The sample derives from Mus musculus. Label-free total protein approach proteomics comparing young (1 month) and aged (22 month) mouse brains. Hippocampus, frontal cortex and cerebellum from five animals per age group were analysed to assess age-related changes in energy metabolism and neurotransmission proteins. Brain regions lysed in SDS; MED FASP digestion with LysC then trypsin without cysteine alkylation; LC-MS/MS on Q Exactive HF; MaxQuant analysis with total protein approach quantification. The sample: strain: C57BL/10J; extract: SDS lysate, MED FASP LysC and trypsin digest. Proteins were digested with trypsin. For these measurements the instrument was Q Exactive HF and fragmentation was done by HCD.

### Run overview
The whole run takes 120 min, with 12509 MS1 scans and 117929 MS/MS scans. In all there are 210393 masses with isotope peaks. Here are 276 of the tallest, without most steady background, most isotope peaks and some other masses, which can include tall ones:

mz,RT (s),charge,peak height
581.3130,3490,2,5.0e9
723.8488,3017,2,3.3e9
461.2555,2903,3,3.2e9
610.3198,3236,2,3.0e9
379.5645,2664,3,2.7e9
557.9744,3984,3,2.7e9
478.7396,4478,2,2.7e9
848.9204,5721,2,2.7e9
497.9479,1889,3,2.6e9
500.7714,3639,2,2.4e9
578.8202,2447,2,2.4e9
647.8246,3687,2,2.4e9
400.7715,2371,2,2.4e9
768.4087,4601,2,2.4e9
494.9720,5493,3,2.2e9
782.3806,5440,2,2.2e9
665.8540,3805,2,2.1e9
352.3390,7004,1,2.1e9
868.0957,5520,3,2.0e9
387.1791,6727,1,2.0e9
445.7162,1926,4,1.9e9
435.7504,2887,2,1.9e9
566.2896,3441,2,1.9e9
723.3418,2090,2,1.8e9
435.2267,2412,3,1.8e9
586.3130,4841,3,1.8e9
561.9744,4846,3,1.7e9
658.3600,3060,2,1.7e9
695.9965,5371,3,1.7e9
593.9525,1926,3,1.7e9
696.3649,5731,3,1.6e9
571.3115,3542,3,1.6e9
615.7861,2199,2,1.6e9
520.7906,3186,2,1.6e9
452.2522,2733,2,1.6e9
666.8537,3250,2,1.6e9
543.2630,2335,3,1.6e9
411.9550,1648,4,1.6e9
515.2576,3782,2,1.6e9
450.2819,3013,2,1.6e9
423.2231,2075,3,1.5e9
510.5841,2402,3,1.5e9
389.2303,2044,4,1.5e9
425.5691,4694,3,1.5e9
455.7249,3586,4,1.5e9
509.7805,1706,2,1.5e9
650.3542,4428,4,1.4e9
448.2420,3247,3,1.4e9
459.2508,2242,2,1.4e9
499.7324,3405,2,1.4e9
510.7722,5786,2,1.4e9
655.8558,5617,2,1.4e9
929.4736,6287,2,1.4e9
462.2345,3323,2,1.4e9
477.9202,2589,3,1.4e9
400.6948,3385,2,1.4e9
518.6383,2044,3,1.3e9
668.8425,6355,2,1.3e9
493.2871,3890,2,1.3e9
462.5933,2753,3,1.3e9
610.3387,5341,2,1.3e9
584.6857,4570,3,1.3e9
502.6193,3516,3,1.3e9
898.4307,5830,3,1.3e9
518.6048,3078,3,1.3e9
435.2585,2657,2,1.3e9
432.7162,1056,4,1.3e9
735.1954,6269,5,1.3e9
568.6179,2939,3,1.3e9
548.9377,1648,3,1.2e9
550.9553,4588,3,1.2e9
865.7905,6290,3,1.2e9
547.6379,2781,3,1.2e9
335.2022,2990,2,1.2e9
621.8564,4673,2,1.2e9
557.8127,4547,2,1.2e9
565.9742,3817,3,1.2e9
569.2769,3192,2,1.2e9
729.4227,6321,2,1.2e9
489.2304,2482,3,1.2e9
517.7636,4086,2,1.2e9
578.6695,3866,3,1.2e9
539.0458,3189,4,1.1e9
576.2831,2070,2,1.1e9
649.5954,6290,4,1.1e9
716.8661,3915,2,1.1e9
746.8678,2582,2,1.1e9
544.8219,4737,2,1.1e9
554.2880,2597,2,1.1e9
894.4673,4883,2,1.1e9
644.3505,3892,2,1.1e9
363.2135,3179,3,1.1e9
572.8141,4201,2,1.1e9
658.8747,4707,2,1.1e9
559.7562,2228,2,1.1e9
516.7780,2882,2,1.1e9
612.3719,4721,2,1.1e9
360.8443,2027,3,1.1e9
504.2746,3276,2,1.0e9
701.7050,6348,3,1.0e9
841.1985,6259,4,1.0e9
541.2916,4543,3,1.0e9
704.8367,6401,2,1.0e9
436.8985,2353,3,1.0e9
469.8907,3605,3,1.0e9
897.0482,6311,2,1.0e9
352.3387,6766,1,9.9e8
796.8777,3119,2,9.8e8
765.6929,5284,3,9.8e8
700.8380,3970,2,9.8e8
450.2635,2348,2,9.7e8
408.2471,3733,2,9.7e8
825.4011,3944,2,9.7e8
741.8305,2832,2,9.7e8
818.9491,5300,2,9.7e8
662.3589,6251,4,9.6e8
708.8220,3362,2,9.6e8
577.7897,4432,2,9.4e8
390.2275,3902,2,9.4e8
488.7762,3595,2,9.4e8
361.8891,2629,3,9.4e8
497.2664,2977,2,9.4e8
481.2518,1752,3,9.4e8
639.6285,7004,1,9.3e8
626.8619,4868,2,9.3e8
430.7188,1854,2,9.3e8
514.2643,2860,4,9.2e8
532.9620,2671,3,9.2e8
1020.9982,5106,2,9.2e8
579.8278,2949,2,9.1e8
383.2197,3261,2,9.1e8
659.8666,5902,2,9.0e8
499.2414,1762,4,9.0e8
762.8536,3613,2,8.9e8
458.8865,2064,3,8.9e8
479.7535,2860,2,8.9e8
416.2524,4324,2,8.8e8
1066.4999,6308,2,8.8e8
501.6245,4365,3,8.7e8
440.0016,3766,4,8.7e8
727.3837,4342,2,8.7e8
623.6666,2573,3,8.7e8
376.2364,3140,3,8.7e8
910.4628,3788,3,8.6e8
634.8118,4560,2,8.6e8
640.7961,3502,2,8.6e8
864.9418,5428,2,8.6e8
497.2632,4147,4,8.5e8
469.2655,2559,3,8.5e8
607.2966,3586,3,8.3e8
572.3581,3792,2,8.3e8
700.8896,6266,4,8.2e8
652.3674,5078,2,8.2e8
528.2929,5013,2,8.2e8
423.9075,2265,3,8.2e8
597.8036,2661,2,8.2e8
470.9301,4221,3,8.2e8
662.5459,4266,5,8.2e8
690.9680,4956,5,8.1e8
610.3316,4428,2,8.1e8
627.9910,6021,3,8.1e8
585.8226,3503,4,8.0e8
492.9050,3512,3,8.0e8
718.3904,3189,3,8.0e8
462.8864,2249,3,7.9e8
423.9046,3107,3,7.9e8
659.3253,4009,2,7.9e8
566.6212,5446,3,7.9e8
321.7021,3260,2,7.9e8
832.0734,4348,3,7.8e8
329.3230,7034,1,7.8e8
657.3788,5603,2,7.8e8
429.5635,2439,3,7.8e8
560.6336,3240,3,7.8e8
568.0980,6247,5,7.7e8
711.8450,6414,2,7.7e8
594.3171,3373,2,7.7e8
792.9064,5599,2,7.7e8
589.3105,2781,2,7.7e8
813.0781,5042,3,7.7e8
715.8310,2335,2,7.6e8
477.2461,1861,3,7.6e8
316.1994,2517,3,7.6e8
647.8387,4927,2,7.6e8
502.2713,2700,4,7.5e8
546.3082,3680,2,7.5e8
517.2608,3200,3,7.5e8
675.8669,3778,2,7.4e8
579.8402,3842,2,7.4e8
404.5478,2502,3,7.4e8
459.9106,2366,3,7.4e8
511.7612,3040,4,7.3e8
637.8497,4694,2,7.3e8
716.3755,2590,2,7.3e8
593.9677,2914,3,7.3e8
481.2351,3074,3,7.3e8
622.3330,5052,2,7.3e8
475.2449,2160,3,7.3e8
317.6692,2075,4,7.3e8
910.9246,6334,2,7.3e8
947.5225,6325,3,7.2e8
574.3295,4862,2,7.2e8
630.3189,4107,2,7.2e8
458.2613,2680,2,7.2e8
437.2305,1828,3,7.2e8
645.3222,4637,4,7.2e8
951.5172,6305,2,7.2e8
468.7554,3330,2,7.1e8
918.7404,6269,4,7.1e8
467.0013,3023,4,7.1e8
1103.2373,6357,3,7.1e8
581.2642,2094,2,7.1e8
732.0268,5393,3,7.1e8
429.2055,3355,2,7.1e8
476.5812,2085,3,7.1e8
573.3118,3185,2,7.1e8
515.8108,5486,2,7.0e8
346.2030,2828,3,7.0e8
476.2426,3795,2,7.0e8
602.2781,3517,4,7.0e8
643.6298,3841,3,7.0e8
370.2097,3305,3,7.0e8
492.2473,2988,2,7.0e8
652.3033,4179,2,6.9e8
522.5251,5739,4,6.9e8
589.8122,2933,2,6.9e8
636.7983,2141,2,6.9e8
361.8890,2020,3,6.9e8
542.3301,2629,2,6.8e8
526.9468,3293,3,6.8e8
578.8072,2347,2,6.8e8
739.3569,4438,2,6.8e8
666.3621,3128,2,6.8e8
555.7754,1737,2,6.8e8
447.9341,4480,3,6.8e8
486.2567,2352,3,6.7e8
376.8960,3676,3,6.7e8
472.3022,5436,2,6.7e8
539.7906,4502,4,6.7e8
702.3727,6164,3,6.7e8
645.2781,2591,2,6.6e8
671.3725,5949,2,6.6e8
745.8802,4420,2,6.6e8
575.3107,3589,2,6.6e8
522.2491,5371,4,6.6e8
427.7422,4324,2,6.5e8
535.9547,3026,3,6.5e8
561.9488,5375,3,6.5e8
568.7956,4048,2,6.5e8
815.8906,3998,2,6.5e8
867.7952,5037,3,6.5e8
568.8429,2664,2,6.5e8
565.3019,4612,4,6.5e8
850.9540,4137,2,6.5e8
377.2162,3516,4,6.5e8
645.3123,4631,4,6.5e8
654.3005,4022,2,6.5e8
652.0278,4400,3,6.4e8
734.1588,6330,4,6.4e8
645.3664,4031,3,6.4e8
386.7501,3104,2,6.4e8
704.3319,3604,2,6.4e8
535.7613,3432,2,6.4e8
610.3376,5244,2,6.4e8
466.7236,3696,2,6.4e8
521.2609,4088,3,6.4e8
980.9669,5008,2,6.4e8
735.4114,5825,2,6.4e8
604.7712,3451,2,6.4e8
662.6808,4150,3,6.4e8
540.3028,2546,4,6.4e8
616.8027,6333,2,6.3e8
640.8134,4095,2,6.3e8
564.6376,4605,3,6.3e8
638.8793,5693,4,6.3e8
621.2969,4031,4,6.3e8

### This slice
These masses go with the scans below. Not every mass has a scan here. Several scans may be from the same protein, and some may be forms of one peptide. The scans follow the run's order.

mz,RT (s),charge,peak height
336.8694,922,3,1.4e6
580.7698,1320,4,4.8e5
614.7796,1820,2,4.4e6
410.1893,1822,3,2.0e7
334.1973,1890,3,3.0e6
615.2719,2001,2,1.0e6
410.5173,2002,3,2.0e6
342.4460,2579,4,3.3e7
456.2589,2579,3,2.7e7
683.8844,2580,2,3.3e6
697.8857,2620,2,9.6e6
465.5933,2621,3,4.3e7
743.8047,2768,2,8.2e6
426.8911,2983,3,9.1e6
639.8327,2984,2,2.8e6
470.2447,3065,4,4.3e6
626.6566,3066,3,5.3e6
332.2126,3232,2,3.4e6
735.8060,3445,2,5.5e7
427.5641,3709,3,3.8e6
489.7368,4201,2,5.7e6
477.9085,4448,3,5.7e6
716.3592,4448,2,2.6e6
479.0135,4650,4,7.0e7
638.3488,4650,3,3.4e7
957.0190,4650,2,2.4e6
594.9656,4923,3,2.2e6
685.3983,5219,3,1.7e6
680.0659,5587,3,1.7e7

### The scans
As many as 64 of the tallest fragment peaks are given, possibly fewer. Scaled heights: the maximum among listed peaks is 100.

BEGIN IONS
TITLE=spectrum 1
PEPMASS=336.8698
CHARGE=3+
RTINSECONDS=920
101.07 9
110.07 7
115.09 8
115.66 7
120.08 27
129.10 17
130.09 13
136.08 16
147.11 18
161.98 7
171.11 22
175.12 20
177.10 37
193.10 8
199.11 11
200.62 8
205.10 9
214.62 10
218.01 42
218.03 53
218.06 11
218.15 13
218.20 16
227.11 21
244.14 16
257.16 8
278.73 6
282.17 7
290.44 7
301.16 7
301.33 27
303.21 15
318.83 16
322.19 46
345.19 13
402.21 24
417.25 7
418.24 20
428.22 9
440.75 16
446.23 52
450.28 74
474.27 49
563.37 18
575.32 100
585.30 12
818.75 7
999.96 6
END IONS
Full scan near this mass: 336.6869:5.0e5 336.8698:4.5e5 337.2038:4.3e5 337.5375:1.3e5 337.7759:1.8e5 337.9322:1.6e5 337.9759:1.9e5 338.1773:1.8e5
Putative peptide: SRTTLFRK 0.99
Fragment assignments: 147.11 (y1 +K) | 303.21 (y2 +R) | 450.28 (y3 +F) | 563.37 (y4 +L) | 244.14 (b2 +SR) | 345.19 (b3 +T) | 446.23 (b4 +T) | 129.10 (y1-H2O) | 130.09 (y1-NH3) | 227.11 (b2-NH3) | 428.22 (b4-H2O) | 214.62 (b4-H2O++) | 418.24 (a4) | 120.08 (imm(F))

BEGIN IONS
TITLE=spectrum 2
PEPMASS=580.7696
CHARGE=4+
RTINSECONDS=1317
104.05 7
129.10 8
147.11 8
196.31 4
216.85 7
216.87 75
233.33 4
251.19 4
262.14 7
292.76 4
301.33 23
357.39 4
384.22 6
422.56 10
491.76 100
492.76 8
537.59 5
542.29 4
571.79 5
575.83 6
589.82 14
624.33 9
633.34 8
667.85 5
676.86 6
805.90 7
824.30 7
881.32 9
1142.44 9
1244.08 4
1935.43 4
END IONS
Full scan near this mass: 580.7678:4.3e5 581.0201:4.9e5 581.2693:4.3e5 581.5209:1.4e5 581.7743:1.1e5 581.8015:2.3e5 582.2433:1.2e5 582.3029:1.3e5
Putative peptide: QARRSPATNPVSSSGGGMSDDDK 0.90
Fragment assignments: 147.11 (y1 +K) | 262.14 (y2 +D) | 824.30 (y8) | 881.32 (y9 +G) | 1142.44 (y12 +SSS) | 384.22 (b7++) | 491.76 (b9++ +TN) | 589.82 (b11++ +PV) | 633.34 (b12++ +S) | 422.56 (b12+++) | 676.86 (b13++ +S) | 805.90 (b17++) | 129.10 (y1-H2O) | 624.33 (b12-H2O++) | 667.85 (b13-H2O++) | 104.05 (imm(M))

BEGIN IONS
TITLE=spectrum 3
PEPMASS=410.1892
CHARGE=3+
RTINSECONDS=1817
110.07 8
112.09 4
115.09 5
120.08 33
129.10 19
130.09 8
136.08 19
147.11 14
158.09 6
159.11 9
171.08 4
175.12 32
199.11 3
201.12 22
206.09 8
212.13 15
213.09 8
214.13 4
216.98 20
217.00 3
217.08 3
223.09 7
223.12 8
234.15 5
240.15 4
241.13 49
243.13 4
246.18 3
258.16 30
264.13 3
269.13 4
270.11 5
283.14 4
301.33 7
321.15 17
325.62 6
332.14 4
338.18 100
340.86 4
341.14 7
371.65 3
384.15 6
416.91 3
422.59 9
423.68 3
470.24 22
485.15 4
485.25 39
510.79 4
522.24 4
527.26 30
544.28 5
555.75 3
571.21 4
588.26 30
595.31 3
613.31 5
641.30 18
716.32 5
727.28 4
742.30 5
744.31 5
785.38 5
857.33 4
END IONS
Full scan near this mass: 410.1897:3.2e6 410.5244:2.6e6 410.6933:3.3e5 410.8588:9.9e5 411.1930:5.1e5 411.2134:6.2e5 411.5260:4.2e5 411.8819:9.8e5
Putative peptide: TRPDGNCFYR 0.99
Fragment assignments: 175.12 (y1 +R) | 338.18 (y2 +Y) | 485.25 (y3 +F) | 243.13 (y3++) | 588.26 (y4 +C) | 258.16 (b2 +TR) | 470.24 (b4 +PD) | 527.26 (b5 +G) | 264.13 (b5++) | 641.30 (b6 +N) | 321.15 (b6++) | 744.31 (b7 +C) | 158.09 (y1-NH3) | 742.30 (y6-NH3) | 371.65 (y6-NH3++) | 857.33 (y7-NH3) | 555.75 (y9-NH3++) | 240.15 (b2-H2O) | 241.13 (b2-NH3) | 727.28 (b7-NH3) | 716.32 (a7) | 213.09 (internal PD) | 270.11 (internal PDG) | 384.15 (internal PDGN) | 112.09 (imm(R-NH3)) | 120.08 (imm(F)) | 136.08 (imm(Y))

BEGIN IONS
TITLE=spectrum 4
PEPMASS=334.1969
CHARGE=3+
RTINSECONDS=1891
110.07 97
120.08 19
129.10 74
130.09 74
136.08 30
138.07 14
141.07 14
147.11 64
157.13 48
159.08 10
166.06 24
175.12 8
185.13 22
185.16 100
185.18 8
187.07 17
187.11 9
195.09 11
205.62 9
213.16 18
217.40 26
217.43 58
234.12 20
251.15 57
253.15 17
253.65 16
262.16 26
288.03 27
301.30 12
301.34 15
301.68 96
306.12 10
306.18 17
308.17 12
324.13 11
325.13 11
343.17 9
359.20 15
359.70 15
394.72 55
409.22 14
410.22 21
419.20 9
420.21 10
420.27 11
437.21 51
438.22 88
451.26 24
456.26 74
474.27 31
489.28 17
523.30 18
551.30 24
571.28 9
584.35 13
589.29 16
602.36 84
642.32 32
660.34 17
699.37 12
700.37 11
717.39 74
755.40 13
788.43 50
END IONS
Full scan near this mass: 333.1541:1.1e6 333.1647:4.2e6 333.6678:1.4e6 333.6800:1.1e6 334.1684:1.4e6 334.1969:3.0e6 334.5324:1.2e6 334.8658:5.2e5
Putative peptide: VLADIRADK 0.99
Fragment assignments: 147.11 (y1 +K) | 489.28 (y4 +RAD) | 602.36 (y5 +I) | 301.68 (y5++) | 717.39 (y6 +D) | 359.20 (y6++) | 788.43 (y7 +A) | 394.72 (y7++) | 451.26 (y8++ +L) | 213.16 (b2 +VL) | 129.10 (y1-H2O) | 130.09 (y1-NH3) | 584.35 (y5-H2O) | 699.37 (y6-H2O) | 700.37 (y6-NH3) | 185.16 (a2) | 456.26 (internal ADIR)

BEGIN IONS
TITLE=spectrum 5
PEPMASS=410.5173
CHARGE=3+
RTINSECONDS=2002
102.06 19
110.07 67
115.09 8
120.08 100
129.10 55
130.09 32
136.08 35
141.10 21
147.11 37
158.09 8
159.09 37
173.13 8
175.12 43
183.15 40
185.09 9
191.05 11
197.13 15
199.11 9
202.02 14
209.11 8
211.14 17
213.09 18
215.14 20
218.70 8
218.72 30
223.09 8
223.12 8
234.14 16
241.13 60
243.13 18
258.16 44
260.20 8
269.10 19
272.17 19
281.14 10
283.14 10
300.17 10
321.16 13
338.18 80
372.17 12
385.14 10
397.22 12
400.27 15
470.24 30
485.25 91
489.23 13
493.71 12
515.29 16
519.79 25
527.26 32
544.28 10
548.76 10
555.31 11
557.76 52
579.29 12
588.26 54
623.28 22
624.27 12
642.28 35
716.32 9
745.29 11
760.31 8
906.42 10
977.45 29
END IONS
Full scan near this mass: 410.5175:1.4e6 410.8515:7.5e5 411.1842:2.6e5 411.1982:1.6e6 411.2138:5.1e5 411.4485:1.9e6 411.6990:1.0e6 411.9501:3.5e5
Against scan 3, the neutral mass is about 0.98 Da heavier. The peaks in common include that scan's b2, b4, b5, y1, y2, y3, y3++ and y4. Shifted by that mass: that scan's b6 to 642.28, b7 to 745.29.
Putative peptide: TRPDGN[+0.9840]CFYR 0.99
Fragment assignments: 175.12 (y1 +R) | 338.18 (y2 +Y) | 485.25 (y3 +F) | 243.13 (y3++) | 588.26 (y4 +C) | 760.31 (y6 +GN[+0.9840]) | 258.16 (b2 +TR) | 470.24 (b4 +PD) | 527.26 (b5 +G) | 642.28 (b6 +N[+0.9840]) | 745.29 (b7 +C) | 158.09 (y1-NH3) | 321.16 (y2-NH3) | 241.13 (b2-NH3) | 624.27 (b6-H2O) | 185.09 (internal PD-CO) | 213.09 (internal PD) | 385.14 (internal PDGN[+0.9840]) | 120.08 (imm(F)) | 136.08 (imm(Y))

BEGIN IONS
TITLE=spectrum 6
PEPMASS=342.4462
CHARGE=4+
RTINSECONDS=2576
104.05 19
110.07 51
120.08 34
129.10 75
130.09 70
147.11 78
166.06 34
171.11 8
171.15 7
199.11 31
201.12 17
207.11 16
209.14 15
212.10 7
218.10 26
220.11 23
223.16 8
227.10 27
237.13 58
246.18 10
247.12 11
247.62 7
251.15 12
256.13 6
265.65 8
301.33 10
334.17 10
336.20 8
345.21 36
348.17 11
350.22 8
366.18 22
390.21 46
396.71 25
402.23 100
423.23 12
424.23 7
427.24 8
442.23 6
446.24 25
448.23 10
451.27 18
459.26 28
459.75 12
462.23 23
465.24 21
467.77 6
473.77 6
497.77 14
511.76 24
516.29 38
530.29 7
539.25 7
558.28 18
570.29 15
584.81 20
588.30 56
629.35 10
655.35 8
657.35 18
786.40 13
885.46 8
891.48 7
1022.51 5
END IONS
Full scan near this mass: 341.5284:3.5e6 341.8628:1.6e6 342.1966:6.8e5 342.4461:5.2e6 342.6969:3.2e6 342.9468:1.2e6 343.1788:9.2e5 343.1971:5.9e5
Putative peptide: VVHLDVRGNMVK 0.99
Fragment assignments: 147.11 (y1 +K) | 246.18 (y2 +V) | 402.23 (y7++) | 459.75 (y8++ +D) | 516.29 (y9++ +L) | 584.81 (y10++ +H) | 390.21 (y10+++) | 423.23 (y11+++ +V) | 336.20 (b3 +VVH) | 129.10 (y1-H2O) | 130.09 (y1-NH3) | 171.15 (a2) | 350.22 (internal VHL) | 366.18 (internal HLD) | 427.24 (internal VRGN) | 465.24 (internal VHLD) | 104.05 (imm(M)) | 110.07 (imm(H))

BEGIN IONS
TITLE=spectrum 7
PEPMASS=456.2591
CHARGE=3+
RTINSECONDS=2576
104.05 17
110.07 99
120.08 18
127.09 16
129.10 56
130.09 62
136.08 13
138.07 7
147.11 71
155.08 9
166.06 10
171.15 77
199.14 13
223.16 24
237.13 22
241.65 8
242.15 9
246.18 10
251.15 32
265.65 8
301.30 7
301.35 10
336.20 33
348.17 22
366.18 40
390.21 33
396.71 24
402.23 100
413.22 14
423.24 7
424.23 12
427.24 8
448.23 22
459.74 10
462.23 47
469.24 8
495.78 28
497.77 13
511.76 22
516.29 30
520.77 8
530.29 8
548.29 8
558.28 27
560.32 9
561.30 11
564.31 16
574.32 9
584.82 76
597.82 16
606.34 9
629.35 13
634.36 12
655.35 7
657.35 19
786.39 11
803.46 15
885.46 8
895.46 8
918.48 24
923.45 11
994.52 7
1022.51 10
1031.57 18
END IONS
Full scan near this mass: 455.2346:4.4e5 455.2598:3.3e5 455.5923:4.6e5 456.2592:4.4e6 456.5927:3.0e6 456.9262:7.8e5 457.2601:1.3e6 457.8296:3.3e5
The same neutral mass as scan 6, in a different charge state and at about the same time. The peaks in common include that scan's y1, y2, y7++, y8++, y9++, y10++, y10+++ and y11+++.
Putative peptide: VVHLDVRGNMVK 0.99
Fragment assignments: 147.11 (y1 +K) | 246.18 (y2 +V) | 548.29 (y5 +GNM) | 803.46 (y7 +VR) | 402.23 (y7++) | 918.48 (y8 +D) | 459.74 (y8++) | 1031.57 (y9 +L) | 516.29 (y9++) | 584.82 (y10++ +H) | 390.21 (y10+++) | 634.36 (y11++ +V) | 423.24 (y11+++) | 199.14 (b2 +VV) | 336.20 (b3 +H) | 564.31 (b5 +LD) | 495.78 (b9++) | 561.30 (b10++ +M) | 129.10 (y1-H2O) | 130.09 (y1-NH3) | 171.15 (a2) | 223.16 (internal HL-CO) | 237.13 (internal VH) | 251.15 (internal HL) | 366.18 (internal HLD) | 427.24 (internal VRGN) | 104.05 (imm(M)) | 110.07 (imm(H))

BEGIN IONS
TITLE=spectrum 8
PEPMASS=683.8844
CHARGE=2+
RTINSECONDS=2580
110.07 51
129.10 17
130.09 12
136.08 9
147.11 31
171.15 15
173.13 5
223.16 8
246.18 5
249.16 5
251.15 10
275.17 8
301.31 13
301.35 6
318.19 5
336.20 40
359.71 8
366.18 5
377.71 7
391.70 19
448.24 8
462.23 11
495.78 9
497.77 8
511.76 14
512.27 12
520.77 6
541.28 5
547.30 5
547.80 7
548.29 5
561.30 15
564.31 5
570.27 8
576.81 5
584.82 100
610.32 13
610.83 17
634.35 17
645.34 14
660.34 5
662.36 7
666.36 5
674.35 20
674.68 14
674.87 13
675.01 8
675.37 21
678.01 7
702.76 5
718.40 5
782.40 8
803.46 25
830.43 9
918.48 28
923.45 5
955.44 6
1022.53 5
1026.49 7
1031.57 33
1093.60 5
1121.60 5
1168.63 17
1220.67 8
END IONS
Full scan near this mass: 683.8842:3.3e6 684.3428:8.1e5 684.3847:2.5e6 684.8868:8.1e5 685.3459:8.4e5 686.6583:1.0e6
The same neutral mass as scan 7, at another charge and at about the same time. The peaks in common include scan 7's y1, y2, y5, y7, y8, y9, y10++ and y11++.
Putative peptide: VVHLDVRGNMVK 0.99
Fragment assignments: 147.11 (y1 +K) | 246.18 (y2 +V) | 548.29 (y5 +GNM) | 803.46 (y7 +VR) | 918.48 (y8 +D) | 1031.57 (y9 +L) | 1168.63 (y10 +H) | 584.82 (y10++) | 634.35 (y11++ +V) | 336.20 (b3 +VVH) | 564.31 (b5 +LD) | 495.78 (b9++) | 1121.60 (b10 +M) | 561.30 (b10++) | 1220.67 (b11 +V) | 610.83 (b11++) | 129.10 (y1-H2O) | 130.09 (y1-NH3) | 318.19 (b3-H2O) | 171.15 (a2) | 675.37 (prec-NH3++) | 223.16 (internal HL-CO) | 251.15 (internal HL) | 366.18 (internal HLD) | 110.07 (imm(H))

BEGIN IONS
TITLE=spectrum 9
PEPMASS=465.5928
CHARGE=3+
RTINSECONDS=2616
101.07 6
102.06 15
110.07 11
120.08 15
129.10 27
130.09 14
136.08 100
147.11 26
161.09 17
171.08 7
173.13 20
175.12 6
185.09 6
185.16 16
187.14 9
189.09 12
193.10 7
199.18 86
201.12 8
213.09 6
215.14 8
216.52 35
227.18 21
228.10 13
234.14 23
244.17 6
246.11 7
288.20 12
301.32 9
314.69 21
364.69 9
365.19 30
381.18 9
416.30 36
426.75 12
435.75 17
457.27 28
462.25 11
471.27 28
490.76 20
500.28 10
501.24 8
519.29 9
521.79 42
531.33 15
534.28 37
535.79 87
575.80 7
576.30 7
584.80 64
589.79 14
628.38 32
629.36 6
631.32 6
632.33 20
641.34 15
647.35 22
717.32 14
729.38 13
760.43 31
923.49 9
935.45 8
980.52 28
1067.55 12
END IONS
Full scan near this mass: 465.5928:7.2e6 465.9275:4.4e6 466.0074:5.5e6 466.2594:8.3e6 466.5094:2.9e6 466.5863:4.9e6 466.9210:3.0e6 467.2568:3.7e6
Putative peptide: LLTSGYLQRESK 0.99
Fragment assignments: 147.11 (y1 +K) | 234.14 (y2 +S) | 519.29 (y4 +RE) | 647.35 (y5 +Q) | 760.43 (y6 +L) | 923.49 (y7 +Y) | 462.25 (y7++) | 980.52 (y8 +G) | 490.76 (y8++) | 1067.55 (y9 +S) | 534.28 (y9++) | 584.80 (y10++ +T) | 641.34 (y11++ +L) | 227.18 (b2 +LL) | 129.10 (y1-H2O) | 130.09 (y1-NH3) | 575.80 (y10-H2O++) | 199.18 (a2) | 161.09 (internal TS-CO) | 171.08 (internal TS-H2O) | 187.14 (internal LT-CO) | 189.09 (internal TS) | 215.14 (internal LT) | 228.10 (internal TSG-H2O) | 246.11 (internal TSG) | 501.24 (internal QRES) | 101.07 (imm(Q)) | 102.06 (imm(E)) | 136.08 (imm(Y)) | 576.30 (y10-H2O++ M+1)

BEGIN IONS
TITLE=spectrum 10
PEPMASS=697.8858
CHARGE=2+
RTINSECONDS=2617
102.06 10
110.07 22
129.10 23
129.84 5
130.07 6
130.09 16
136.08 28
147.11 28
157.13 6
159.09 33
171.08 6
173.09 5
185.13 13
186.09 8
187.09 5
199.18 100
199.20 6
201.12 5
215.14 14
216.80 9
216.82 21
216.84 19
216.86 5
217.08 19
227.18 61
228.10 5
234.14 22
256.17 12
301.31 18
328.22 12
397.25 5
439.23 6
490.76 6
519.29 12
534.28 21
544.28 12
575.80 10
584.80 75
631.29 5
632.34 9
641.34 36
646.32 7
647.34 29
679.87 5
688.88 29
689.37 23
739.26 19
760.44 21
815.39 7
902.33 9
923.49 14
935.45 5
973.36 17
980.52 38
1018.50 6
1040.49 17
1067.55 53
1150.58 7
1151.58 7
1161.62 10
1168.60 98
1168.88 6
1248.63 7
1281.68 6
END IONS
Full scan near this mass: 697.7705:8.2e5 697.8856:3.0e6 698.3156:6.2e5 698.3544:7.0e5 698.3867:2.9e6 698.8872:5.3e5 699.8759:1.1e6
The same neutral mass as scan 9, at another charge and at about the same time. Recurring here: that scan's y4, y7, y8, y8++, y9, y9++, y10++ and y11++.
Putative peptide: LLTSGYLQRESK 0.99
Fragment assignments: 147.11 (y1 +K) | 234.14 (y2 +S) | 519.29 (y4 +RE) | 923.49 (y7 +YLQ) | 980.52 (y8 +G) | 490.76 (y8++) | 1067.55 (y9 +S) | 534.28 (y9++) | 1168.60 (y10 +T) | 584.80 (y10++) | 1281.68 (y11 +L) | 641.34 (y11++) | 227.18 (b2 +LL) | 328.22 (b3 +T) | 1161.62 (b10) | 129.10 (y1-H2O) | 130.09 (y1-NH3) | 1150.58 (y10-H2O) | 1151.58 (y10-NH3) | 575.80 (y10-H2O++) | 632.34 (y11-H2O++) | 397.25 (b4-H2O) | 199.18 (a2) | 688.88 (prec-H2O++) | 689.37 (prec-NH3++) | 215.14 (internal LT) | 217.08 (internal ES) | 102.06 (imm(E)) | 136.08 (imm(Y))

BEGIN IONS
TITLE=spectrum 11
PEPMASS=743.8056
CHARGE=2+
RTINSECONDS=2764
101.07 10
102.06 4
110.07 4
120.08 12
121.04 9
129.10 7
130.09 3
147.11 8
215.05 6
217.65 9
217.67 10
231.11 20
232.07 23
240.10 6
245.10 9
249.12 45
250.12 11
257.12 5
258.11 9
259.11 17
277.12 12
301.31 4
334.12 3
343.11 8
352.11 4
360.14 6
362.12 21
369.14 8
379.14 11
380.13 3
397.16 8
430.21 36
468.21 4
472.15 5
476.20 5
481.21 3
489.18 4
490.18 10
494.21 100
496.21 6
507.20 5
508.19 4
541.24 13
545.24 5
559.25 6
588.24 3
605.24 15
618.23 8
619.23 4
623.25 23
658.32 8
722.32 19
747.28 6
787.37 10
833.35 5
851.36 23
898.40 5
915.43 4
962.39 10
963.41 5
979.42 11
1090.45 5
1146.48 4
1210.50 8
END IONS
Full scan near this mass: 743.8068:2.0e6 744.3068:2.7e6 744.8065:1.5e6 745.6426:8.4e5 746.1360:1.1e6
Putative peptide: EFCQQEVEPM[+15.9949]CK 0.99
Fragment assignments: 147.11 (y1 +K) | 250.12 (y2 +C) | 397.16 (y3 +M[+15.9949]) | 494.21 (y4 +P) | 623.25 (y5 +E) | 722.32 (y6 +V) | 851.36 (y7 +E) | 979.42 (y8 +Q) | 1210.50 (y10 +CQ) | 277.12 (b2 +EF) | 380.13 (b3 +C) | 508.19 (b4 +Q) | 1090.45 (b9) | 129.10 (y1-H2O) | 130.09 (y1-NH3) | 430.21 (y4-CH4SO) | 476.20 (y4-H2O) | 559.25 (y5-CH4SO) | 605.24 (y5-H2O) | 658.32 (y6-CH4SO) | 787.37 (y7-CH4SO) | 833.35 (y7-H2O) | 915.43 (y8-CH4SO) | 962.39 (y8-NH3) | 481.21 (y8-H2O++) | 545.24 (y9-H2O++) | 259.11 (b2-H2O) | 362.12 (b3-H2O) | 490.18 (b4-H2O) | 618.23 (b5-H2O) | 747.28 (b6-H2O) | 102.06 (a1) | 249.12 (a2) | 232.07 (internal CQ) | 240.10 (internal QE-H2O) | 245.10 (internal PM[+15.9949]) | 257.12 (internal QQ) | 258.11 (internal QE) | 360.14 (internal CQQ) | 379.14 (internal FCQ) | 489.18 (internal CQQE) | 507.20 (internal FCQQ) | 101.07 (imm(Q)) | 120.08 (imm(F))

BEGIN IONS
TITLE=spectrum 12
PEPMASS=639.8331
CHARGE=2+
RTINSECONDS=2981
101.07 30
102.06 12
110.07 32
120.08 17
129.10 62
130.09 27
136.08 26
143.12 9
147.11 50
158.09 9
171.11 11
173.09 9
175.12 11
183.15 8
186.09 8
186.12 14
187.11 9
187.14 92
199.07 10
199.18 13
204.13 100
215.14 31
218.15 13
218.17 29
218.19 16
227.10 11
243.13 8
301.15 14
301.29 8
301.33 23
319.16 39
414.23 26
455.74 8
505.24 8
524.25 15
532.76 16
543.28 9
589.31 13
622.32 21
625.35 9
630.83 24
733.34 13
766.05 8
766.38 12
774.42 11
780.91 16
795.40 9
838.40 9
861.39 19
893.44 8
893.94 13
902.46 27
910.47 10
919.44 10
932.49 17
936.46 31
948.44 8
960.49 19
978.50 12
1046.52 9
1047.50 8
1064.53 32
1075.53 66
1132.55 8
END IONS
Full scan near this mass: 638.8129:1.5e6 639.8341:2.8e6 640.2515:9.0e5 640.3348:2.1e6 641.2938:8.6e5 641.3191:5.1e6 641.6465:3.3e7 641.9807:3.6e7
Putative peptide: TLQFRQWN[+0.9840]GK 0.99
Fragment assignments: 147.11 (y1 +K) | 204.13 (y2 +G) | 319.16 (y3 +N[+0.9840]) | 505.24 (y4 +W) | 936.46 (y7 +FRQ) | 1064.53 (y8 +Q) | 532.76 (y8++) | 589.31 (y9++ +L) | 215.14 (b2 +TL) | 774.42 (b6) | 960.49 (b7 +W) | 1075.53 (b8 +N[+0.9840]) | 1132.55 (b9 +G) | 129.10 (y1-H2O) | 130.09 (y1-NH3) | 186.12 (y2-H2O) | 187.11 (y2-NH3) | 301.15 (y3-H2O) | 919.44 (y7-NH3) | 1047.50 (y8-NH3) | 524.25 (y8-NH3++) | 187.14 (a2) | 630.83 (prec-H2O++) | 101.07 (imm(Q)) | 120.08 (imm(F))

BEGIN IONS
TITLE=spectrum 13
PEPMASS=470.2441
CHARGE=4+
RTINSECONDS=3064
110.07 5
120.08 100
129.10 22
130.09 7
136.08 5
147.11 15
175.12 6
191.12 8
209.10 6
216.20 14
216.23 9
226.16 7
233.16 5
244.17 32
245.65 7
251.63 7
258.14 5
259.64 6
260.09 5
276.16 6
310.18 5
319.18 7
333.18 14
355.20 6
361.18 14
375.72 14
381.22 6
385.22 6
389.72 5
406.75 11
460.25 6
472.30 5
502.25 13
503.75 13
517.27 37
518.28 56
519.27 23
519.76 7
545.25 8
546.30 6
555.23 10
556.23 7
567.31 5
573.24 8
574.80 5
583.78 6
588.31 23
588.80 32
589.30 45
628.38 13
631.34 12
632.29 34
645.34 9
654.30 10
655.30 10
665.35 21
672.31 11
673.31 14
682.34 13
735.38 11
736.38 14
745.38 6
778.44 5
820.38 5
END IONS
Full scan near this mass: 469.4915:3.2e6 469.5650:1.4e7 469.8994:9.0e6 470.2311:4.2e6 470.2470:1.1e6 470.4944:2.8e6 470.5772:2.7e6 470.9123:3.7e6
Putative peptide: RYNERVMGLGLSPEEK 0.90
Fragment assignments: 147.11 (y1 +K) | 276.16 (y2 +E) | 502.25 (y4 +PE) | 251.63 (y4++) | 503.75 (b8++) | 588.80 (b10++ +LG) | 645.34 (b11++ +L) | 129.10 (y1-H2O) | 130.09 (y1-NH3) | 258.14 (y2-H2O) | 545.25 (b4-H2O) | 136.08 (imm(Y)) | 589.30 (b10++ M+1)

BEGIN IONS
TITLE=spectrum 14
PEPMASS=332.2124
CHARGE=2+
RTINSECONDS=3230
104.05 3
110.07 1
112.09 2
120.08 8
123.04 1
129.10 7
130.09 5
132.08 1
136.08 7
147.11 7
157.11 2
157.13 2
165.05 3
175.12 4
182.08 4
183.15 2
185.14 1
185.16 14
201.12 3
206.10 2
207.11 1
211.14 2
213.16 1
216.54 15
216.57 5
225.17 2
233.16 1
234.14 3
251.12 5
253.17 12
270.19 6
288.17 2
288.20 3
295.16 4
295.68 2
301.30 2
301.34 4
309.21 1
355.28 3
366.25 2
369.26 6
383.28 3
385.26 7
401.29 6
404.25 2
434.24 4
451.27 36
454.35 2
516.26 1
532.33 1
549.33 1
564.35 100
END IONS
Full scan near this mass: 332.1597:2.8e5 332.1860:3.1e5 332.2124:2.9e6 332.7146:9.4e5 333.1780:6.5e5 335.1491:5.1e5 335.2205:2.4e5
Putative peptide: unassigned

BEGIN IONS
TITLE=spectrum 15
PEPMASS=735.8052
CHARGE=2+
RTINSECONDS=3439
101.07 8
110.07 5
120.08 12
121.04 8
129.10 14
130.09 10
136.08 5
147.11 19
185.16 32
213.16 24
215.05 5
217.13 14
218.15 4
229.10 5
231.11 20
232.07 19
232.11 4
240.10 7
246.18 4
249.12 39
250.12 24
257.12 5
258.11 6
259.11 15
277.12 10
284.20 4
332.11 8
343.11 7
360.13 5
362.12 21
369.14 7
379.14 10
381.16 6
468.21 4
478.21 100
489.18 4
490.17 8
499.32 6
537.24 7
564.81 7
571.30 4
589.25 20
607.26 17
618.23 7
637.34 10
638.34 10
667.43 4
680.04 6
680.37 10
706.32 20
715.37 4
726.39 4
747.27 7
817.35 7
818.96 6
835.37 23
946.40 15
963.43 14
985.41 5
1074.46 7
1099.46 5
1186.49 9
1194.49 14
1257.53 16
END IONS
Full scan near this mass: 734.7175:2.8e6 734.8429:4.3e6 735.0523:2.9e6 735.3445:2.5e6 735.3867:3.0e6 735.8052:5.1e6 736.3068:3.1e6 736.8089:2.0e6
Against scan 11, the neutral mass is about 16.00 Da lighter. The peaks in common include that scan's b2, y1 and y2. Moved by the same mass: scan 11's y3 to 381.16, y4 to 478.21, y5 to 607.26, y6 to 706.32, y7 to 835.37.
Putative peptide: EFCQQEVEPMCK 0.99
Fragment assignments: 147.11 (y1 +K) | 250.12 (y2 +C) | 381.16 (y3 +M) | 478.21 (y4 +P) | 607.26 (y5 +E) | 706.32 (y6 +V) | 835.37 (y7 +E) | 963.43 (y8 +Q) | 1194.49 (y10 +CQ) | 277.12 (b2 +EF) | 129.10 (y1-H2O) | 130.09 (y1-NH3) | 232.11 (y2-H2O) | 589.25 (y5-H2O) | 946.40 (y8-NH3) | 1074.46 (y9-NH3) | 537.24 (y9-H2O++) | 259.11 (b2-H2O) | 362.12 (b3-H2O) | 490.17 (b4-H2O) | 618.23 (b5-H2O) | 747.27 (b6-H2O) | 249.12 (a2) | 229.10 (internal PM) | 232.07 (internal CQ) | 240.10 (internal QE-H2O) | 257.12 (internal QQ) | 258.11 (internal QE) | 332.11 (internal PMC) | 360.13 (internal CQQ) | 379.14 (internal FCQ) | 489.18 (internal CQQE) | 101.07 (imm(Q)) | 120.08 (imm(F))

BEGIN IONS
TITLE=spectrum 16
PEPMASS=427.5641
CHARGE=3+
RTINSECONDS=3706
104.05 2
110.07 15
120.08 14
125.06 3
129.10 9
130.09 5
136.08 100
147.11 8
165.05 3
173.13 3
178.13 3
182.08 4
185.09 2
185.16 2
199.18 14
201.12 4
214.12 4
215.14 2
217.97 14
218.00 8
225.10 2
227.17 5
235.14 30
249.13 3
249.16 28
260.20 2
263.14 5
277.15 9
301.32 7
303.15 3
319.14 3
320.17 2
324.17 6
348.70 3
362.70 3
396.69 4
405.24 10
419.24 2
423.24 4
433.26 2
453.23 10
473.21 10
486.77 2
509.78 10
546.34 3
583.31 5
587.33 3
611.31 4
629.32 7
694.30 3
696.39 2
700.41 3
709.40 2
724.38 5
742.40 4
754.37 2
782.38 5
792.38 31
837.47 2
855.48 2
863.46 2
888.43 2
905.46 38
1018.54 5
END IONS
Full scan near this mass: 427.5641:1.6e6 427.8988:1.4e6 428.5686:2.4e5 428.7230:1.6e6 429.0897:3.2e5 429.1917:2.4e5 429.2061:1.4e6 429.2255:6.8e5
Putative peptide: VYLLYRPGHY 0.99
Fragment assignments: 182.08 (y1 +Y) | 319.14 (y2 +H) | 473.21 (y4 +PG) | 629.32 (y5 +R) | 792.38 (y6 +Y) | 396.69 (y6++) | 905.46 (y7 +L) | 453.23 (y7++) | 1018.54 (y8 +L) | 509.78 (y8++) | 263.14 (b2 +VY) | 888.43 (y7-NH3) | 235.14 (a2) | 199.18 (internal LL-CO) | 227.17 (internal LL) | 249.16 (internal YL-CO) | 277.15 (internal YL) | 320.17 (internal YR) | 433.26 (internal LYR) | 546.34 (internal LLYR) | 110.07 (imm(H)) | 136.08 (imm(Y))

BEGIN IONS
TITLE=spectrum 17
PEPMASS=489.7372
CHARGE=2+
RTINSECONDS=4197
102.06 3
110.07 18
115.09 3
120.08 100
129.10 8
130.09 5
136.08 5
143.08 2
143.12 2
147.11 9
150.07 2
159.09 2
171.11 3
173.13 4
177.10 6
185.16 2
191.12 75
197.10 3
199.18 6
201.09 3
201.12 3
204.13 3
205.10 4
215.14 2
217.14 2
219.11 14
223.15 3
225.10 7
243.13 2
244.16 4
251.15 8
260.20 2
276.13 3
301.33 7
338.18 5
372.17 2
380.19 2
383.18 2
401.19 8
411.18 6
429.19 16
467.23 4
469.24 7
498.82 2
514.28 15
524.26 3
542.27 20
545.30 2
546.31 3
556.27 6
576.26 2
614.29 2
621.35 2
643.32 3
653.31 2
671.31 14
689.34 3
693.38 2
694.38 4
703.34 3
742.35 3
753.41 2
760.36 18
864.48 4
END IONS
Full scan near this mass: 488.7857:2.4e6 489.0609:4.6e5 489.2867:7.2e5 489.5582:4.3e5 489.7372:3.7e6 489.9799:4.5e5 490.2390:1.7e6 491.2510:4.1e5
Putative peptide: AFGFSHLEA 0.65
Fragment assignments: 469.24 (y4) | 556.27 (y5 +S) | 703.34 (y6 +F) | 760.36 (y7 +G) | 219.11 (b2 +AF) | 276.13 (b3 +G) | 201.09 (y2-H2O) | 742.35 (y7-H2O) | 191.12 (a2) | 177.10 (internal FG-CO) | 197.10 (internal SH-CO) | 205.10 (internal FG) | 215.14 (internal LE-CO) | 223.15 (internal HL-CO) | 225.10 (internal SH) | 243.13 (internal LE) | 251.15 (internal HL) | 338.18 (internal SHL) | 372.17 (internal FSH) | 380.19 (internal HLE) | 429.19 (internal GFSH) | 467.23 (internal SHLE) | 102.06 (imm(E)) | 110.07 (imm(H)) | 120.08 (imm(F))

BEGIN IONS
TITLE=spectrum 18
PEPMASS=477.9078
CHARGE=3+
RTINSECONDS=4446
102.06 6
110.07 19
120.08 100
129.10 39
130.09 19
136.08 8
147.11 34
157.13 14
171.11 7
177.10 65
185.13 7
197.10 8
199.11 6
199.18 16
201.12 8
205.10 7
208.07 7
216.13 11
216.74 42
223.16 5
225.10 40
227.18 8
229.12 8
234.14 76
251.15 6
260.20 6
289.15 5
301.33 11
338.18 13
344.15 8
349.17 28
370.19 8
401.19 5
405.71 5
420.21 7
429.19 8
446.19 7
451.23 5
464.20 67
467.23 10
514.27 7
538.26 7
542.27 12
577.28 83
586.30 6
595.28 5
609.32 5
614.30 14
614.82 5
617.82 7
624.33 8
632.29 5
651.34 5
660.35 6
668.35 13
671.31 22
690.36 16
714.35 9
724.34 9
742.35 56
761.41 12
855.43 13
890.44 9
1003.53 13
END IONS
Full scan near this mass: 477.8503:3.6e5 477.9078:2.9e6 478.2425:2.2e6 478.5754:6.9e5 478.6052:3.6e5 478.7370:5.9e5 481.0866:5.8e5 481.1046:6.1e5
Putative peptide: GFSHLEALLDDSK 0.99
Fragment assignments: 147.11 (y1 +K) | 234.14 (y2 +S) | 349.17 (y3 +D) | 464.20 (y4 +D) | 577.28 (y5 +L) | 289.15 (y5++) | 690.36 (y6 +L) | 761.41 (y7 +A) | 890.44 (y8 +E) | 1003.53 (y9 +L) | 205.10 (b2 +GF) | 429.19 (b4 +SH) | 542.27 (b5 +L) | 671.31 (b6 +E) | 742.35 (b7 +A) | 855.43 (b8 +L) | 129.10 (y1-H2O) | 130.09 (y1-NH3) | 216.13 (y2-H2O) | 446.19 (y4-H2O) | 724.34 (b7-H2O) | 177.10 (a2) | 401.19 (a4) | 514.27 (a5) | 714.35 (a7) | 157.13 (internal AL-CO) | 185.13 (internal AL) | 197.10 (internal SH-CO) | 199.18 (internal LL-CO) | 201.12 (internal LD-CO) | 223.16 (internal HL-CO) | 225.10 (internal SH) | 227.18 (internal LL) | 229.12 (internal LD) | 251.15 (internal HL) | 338.18 (internal SHL) | 344.15 (internal LDD) | 451.23 (internal HLEA) | 467.23 (internal SHLE) | 102.06 (imm(E)) | 110.07 (imm(H)) | 120.08 (imm(F))

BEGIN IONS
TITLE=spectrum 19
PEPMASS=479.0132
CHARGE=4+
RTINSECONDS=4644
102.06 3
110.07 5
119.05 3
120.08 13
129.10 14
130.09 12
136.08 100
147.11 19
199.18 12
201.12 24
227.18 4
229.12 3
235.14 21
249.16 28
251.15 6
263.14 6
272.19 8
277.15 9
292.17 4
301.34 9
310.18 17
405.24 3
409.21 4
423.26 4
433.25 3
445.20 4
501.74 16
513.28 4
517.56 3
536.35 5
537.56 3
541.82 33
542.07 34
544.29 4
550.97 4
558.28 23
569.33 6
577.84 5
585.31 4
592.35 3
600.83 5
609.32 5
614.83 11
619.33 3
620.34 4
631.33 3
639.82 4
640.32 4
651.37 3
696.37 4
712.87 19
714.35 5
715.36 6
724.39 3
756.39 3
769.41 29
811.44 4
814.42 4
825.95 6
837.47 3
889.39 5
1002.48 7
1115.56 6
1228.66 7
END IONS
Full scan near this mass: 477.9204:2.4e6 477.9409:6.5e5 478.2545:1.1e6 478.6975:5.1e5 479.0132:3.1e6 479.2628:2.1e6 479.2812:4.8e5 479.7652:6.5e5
Compared with scan 16, this peptide measures about 632.35 Da heavier. The peaks in common include that scan's b2. Shifted by that mass, divided by the ion's charge: that scan's y1 to 814.42 (y6 here), y6++ to 712.87 (y11++ here), y7++ to 769.41 (y12++ here), y8++ to 825.95 (y13++ here).
Putative peptide: VYLLYRPGHYDILYK 0.99
Fragment assignments: 147.11 (y1 +K) | 310.18 (y2 +Y) | 423.26 (y3 +L) | 536.35 (y4 +I) | 651.37 (y5 +D) | 814.42 (y6 +Y) | 631.33 (y10++) | 712.87 (y11++ +Y) | 769.41 (y12++ +L) | 513.28 (y12+++) | 825.95 (y13++ +L) | 550.97 (y13+++) | 263.14 (b2 +VY) | 129.10 (y1-H2O) | 130.09 (y1-NH3) | 292.17 (y2-H2O) | 544.29 (y9-H2O++) | 235.14 (a2) | 199.18 (internal LL-CO) | 201.12 (internal DI-CO) | 227.18 (internal LL) | 229.12 (internal DI) | 249.16 (internal YL-CO) | 277.15 (internal YL) | 433.25 (internal LYR) | 110.07 (imm(H)) | 136.08 (imm(Y))

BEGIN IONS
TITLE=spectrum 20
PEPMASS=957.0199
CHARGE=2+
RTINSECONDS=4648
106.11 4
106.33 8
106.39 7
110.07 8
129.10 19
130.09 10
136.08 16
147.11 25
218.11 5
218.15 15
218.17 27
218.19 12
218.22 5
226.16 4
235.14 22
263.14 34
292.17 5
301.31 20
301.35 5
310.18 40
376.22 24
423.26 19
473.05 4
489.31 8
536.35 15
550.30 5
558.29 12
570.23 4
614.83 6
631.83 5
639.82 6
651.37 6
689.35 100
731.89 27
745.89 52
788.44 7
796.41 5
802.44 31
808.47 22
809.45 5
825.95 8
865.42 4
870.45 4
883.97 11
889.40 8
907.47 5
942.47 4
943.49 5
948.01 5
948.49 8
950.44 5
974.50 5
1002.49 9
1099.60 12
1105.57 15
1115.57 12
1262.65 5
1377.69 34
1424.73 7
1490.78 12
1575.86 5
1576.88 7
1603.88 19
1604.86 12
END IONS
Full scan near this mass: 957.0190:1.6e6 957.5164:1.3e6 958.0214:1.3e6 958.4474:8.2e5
Same neutral mass as scan 19, at another charge and at about the same time. Recurring here: that scan's b2, y1, y2, y3, y4, y5 and y13++.
Putative peptide: VYLLYRPGHYDILYK 0.99
Fragment assignments: 147.11 (y1 +K) | 310.18 (y2 +Y) | 423.26 (y3 +L) | 536.35 (y4 +I) | 651.37 (y5 +D) | 1105.57 (y9) | 1424.73 (y11 +YR) | 825.95 (y13++ +LL) | 263.14 (b2 +VY) | 376.22 (b3 +L) | 489.31 (b4 +L) | 808.47 (b6 +YR) | 1099.60 (b9 +PGH) | 550.30 (b9++) | 1262.65 (b10 +Y) | 631.83 (b10++) | 1377.69 (b11 +D) | 689.35 (b11++) | 1490.78 (b12 +I) | 745.89 (b12++) | 1603.88 (b13 +L) | 802.44 (b13++) | 883.97 (b14++ +Y) | 129.10 (y1-H2O) | 130.09 (y1-NH3) | 292.17 (y2-H2O) | 796.41 (y6-H2O) | 235.14 (a2) | 1575.86 (a13) | 948.01 (prec-H2O++) | 948.49 (prec-NH3++) | 570.23 (internal PGHYD) | 110.07 (imm(H)) | 136.08 (imm(Y)) | 1576.88 (a13 M+1)

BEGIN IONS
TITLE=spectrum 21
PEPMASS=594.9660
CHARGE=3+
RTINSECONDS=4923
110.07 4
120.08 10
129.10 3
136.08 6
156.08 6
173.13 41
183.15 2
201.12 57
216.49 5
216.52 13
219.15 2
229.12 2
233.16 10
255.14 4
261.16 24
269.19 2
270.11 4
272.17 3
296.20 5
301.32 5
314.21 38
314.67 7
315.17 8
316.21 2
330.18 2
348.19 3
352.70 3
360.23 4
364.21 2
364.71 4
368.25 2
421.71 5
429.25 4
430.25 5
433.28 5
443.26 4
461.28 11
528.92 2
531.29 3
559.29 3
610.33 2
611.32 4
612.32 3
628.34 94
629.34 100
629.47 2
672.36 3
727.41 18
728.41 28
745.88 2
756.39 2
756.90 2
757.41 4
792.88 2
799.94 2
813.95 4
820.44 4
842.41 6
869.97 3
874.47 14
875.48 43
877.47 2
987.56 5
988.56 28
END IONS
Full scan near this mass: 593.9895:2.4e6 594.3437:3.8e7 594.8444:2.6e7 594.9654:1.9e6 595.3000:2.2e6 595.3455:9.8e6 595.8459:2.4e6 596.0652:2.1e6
Putative peptide: no confident match

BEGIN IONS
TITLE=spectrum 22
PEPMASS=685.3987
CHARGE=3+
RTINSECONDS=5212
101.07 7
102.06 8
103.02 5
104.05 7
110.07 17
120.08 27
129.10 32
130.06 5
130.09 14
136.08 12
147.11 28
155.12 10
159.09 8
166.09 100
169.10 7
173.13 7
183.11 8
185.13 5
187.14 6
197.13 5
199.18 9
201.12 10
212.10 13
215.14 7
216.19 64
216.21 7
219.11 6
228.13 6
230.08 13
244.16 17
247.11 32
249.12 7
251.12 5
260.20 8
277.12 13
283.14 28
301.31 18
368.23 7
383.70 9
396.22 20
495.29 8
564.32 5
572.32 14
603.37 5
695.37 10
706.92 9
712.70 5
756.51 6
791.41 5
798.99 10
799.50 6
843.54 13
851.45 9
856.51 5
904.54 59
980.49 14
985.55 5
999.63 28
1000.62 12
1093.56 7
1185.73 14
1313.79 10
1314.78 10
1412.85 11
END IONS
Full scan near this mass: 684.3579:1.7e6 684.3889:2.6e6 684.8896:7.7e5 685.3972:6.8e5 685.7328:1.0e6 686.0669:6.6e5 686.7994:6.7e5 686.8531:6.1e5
Putative peptide: VM[+15.9949]PNAIVQSVGVSGGRLLIK 0.99
Fragment assignments: 147.11 (y1 +K) | 260.20 (y2 +I) | 187.14 (y3++ +L) | 756.51 (y7) | 843.54 (y8 +S) | 999.63 (y10 +GV) | 1185.73 (y12 +SV) | 1313.79 (y13 +Q) | 1412.85 (y14 +V) | 706.92 (y14++) | 798.99 (y16++ +AI) | 904.54 (y18++ +PN) | 603.37 (y18+++) | 247.11 (b2 +VM[+15.9949]) | 129.10 (y1-H2O) | 130.09 (y1-NH3) | 183.11 (b2-CH4SO) | 851.45 (b8-H2O) | 219.11 (a2) | 283.14 (internal PNA) | 396.22 (internal PNAI) | 495.29 (internal PNAIV) | 101.07 (imm(Q)) | 104.05 (imm(M))

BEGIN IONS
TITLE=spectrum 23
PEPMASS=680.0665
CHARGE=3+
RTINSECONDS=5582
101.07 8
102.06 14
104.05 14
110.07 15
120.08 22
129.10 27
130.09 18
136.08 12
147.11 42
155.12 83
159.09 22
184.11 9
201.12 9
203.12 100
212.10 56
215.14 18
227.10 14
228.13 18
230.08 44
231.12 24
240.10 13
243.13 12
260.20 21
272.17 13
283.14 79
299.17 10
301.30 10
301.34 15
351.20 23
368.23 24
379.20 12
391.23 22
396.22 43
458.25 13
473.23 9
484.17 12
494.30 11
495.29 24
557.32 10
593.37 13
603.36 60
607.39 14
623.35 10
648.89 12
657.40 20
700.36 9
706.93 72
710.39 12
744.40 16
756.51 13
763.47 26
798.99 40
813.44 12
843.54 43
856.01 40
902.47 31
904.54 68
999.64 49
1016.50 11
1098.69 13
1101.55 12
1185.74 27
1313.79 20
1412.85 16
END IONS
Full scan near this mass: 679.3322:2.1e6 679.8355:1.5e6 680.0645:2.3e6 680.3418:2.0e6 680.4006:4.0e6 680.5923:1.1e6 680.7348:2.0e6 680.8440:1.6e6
Compared with scan 22, the neutral mass is about 16.00 Da lighter. The peaks in common include scan 22's y10, y12, y13, y14, y14++, y16++, y18++ and y18+++. Moved by the same mass: that scan's b2 to 231.12.
Putative peptide: VMPNAIVQSVGVSGGRLLIK 0.99
Fragment assignments: 147.11 (y1 +K) | 260.20 (y2 +I) | 756.51 (y7) | 843.54 (y8 +S) | 999.64 (y10 +GV) | 1098.69 (y11 +V) | 1185.74 (y12 +S) | 593.37 (y12++) | 1313.79 (y13 +Q) | 657.40 (y13++) | 1412.85 (y14 +V) | 706.93 (y14++) | 763.47 (y15++ +I) | 798.99 (y16++ +A) | 856.01 (y17++ +N) | 904.54 (y18++ +P) | 603.36 (y18+++) | 231.12 (b2 +VM) | 129.10 (y1-H2O) | 130.09 (y1-NH3) | 648.89 (y13-NH3++) | 203.12 (a2) | 184.11 (internal PN-CO) | 212.10 (internal PN) | 228.13 (internal VQ) | 283.14 (internal PNA) | 299.17 (internal NAI) | 396.22 (internal PNAI) | 495.29 (internal PNAIV) | 101.07 (imm(Q)) | 104.05 (imm(M))

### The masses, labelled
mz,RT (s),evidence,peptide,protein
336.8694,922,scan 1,SRTTLFRK,Aifm1
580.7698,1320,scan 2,QARRSPATNPVSSSGGGMSDDDK,Cog2
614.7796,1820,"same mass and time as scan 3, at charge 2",TRPDGNCFYR,Otub1
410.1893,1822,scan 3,TRPDGNCFYR,Otub1
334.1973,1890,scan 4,VLADIRADK,Esyt2
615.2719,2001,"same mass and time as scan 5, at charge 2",TRPDGN[+0.9840]CFYR,Otub1
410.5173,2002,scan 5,TRPDGN[+0.9840]CFYR,Otub1
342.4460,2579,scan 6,VVHLDVRGNMVK,Aifm1
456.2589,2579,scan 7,VVHLDVRGNMVK,Aifm1
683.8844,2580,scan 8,VVHLDVRGNMVK,Aifm1
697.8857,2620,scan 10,LLTSGYLQRESK,Otub1
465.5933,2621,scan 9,LLTSGYLQRESK,Otub1
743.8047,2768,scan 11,EFCQQEVEPM[+15.9949]CK,Otub1
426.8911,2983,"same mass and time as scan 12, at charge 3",TLQFRQWN[+0.9840]GK,Aifm1
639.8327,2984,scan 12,TLQFRQWN[+0.9840]GK,Aifm1
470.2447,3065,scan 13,RYNERVMGLGLSPEEK,Aifm1
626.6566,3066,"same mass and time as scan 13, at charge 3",RYNERVMGLGLSPEEK,Aifm1
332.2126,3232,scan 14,unassigned,-
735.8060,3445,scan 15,EFCQQEVEPMCK,Otub1
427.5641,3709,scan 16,VYLLYRPGHY,Otub1
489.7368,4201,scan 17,AFGFSHLEA (uncertain),"Otub1, if the peptide is right"
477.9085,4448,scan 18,GFSHLEALLDDSK,Otub1
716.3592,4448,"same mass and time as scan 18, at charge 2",GFSHLEALLDDSK,Otub1
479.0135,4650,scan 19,VYLLYRPGHYDILYK,Otub1
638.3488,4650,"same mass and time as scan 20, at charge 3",VYLLYRPGHYDILYK,Otub1
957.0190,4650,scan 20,VYLLYRPGHYDILYK,Otub1
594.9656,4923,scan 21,unassigned,-
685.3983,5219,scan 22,VM[+15.9949]PNAIVQSVGVSGGRLLIK,Aifm1
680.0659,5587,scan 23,VMPNAIVQSVGVSGGRLLIK,Aifm1

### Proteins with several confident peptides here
- Scans 1, 6, 7, 8, 12, 13, 22 and 23: 5 peptides of Apoptosis-inducing factor 1, mitochondrial (Aifm1, Q9Z0X1). These scans cover residues 93-108, 189-198, 232-243, 278-285 and 362-381 of its 612 residues.
- Scans 3, 5, 9, 10, 11, 15, 16, 18, 19 and 20: 6 peptides of Ubiquitin thioesterase OTUB1 (Otub1, Q7TQI3). These scans cover residues 85-94, 97-109, 177-188, 202-213 and 257-271 of its 271 residues. Scan 17 may belong here too.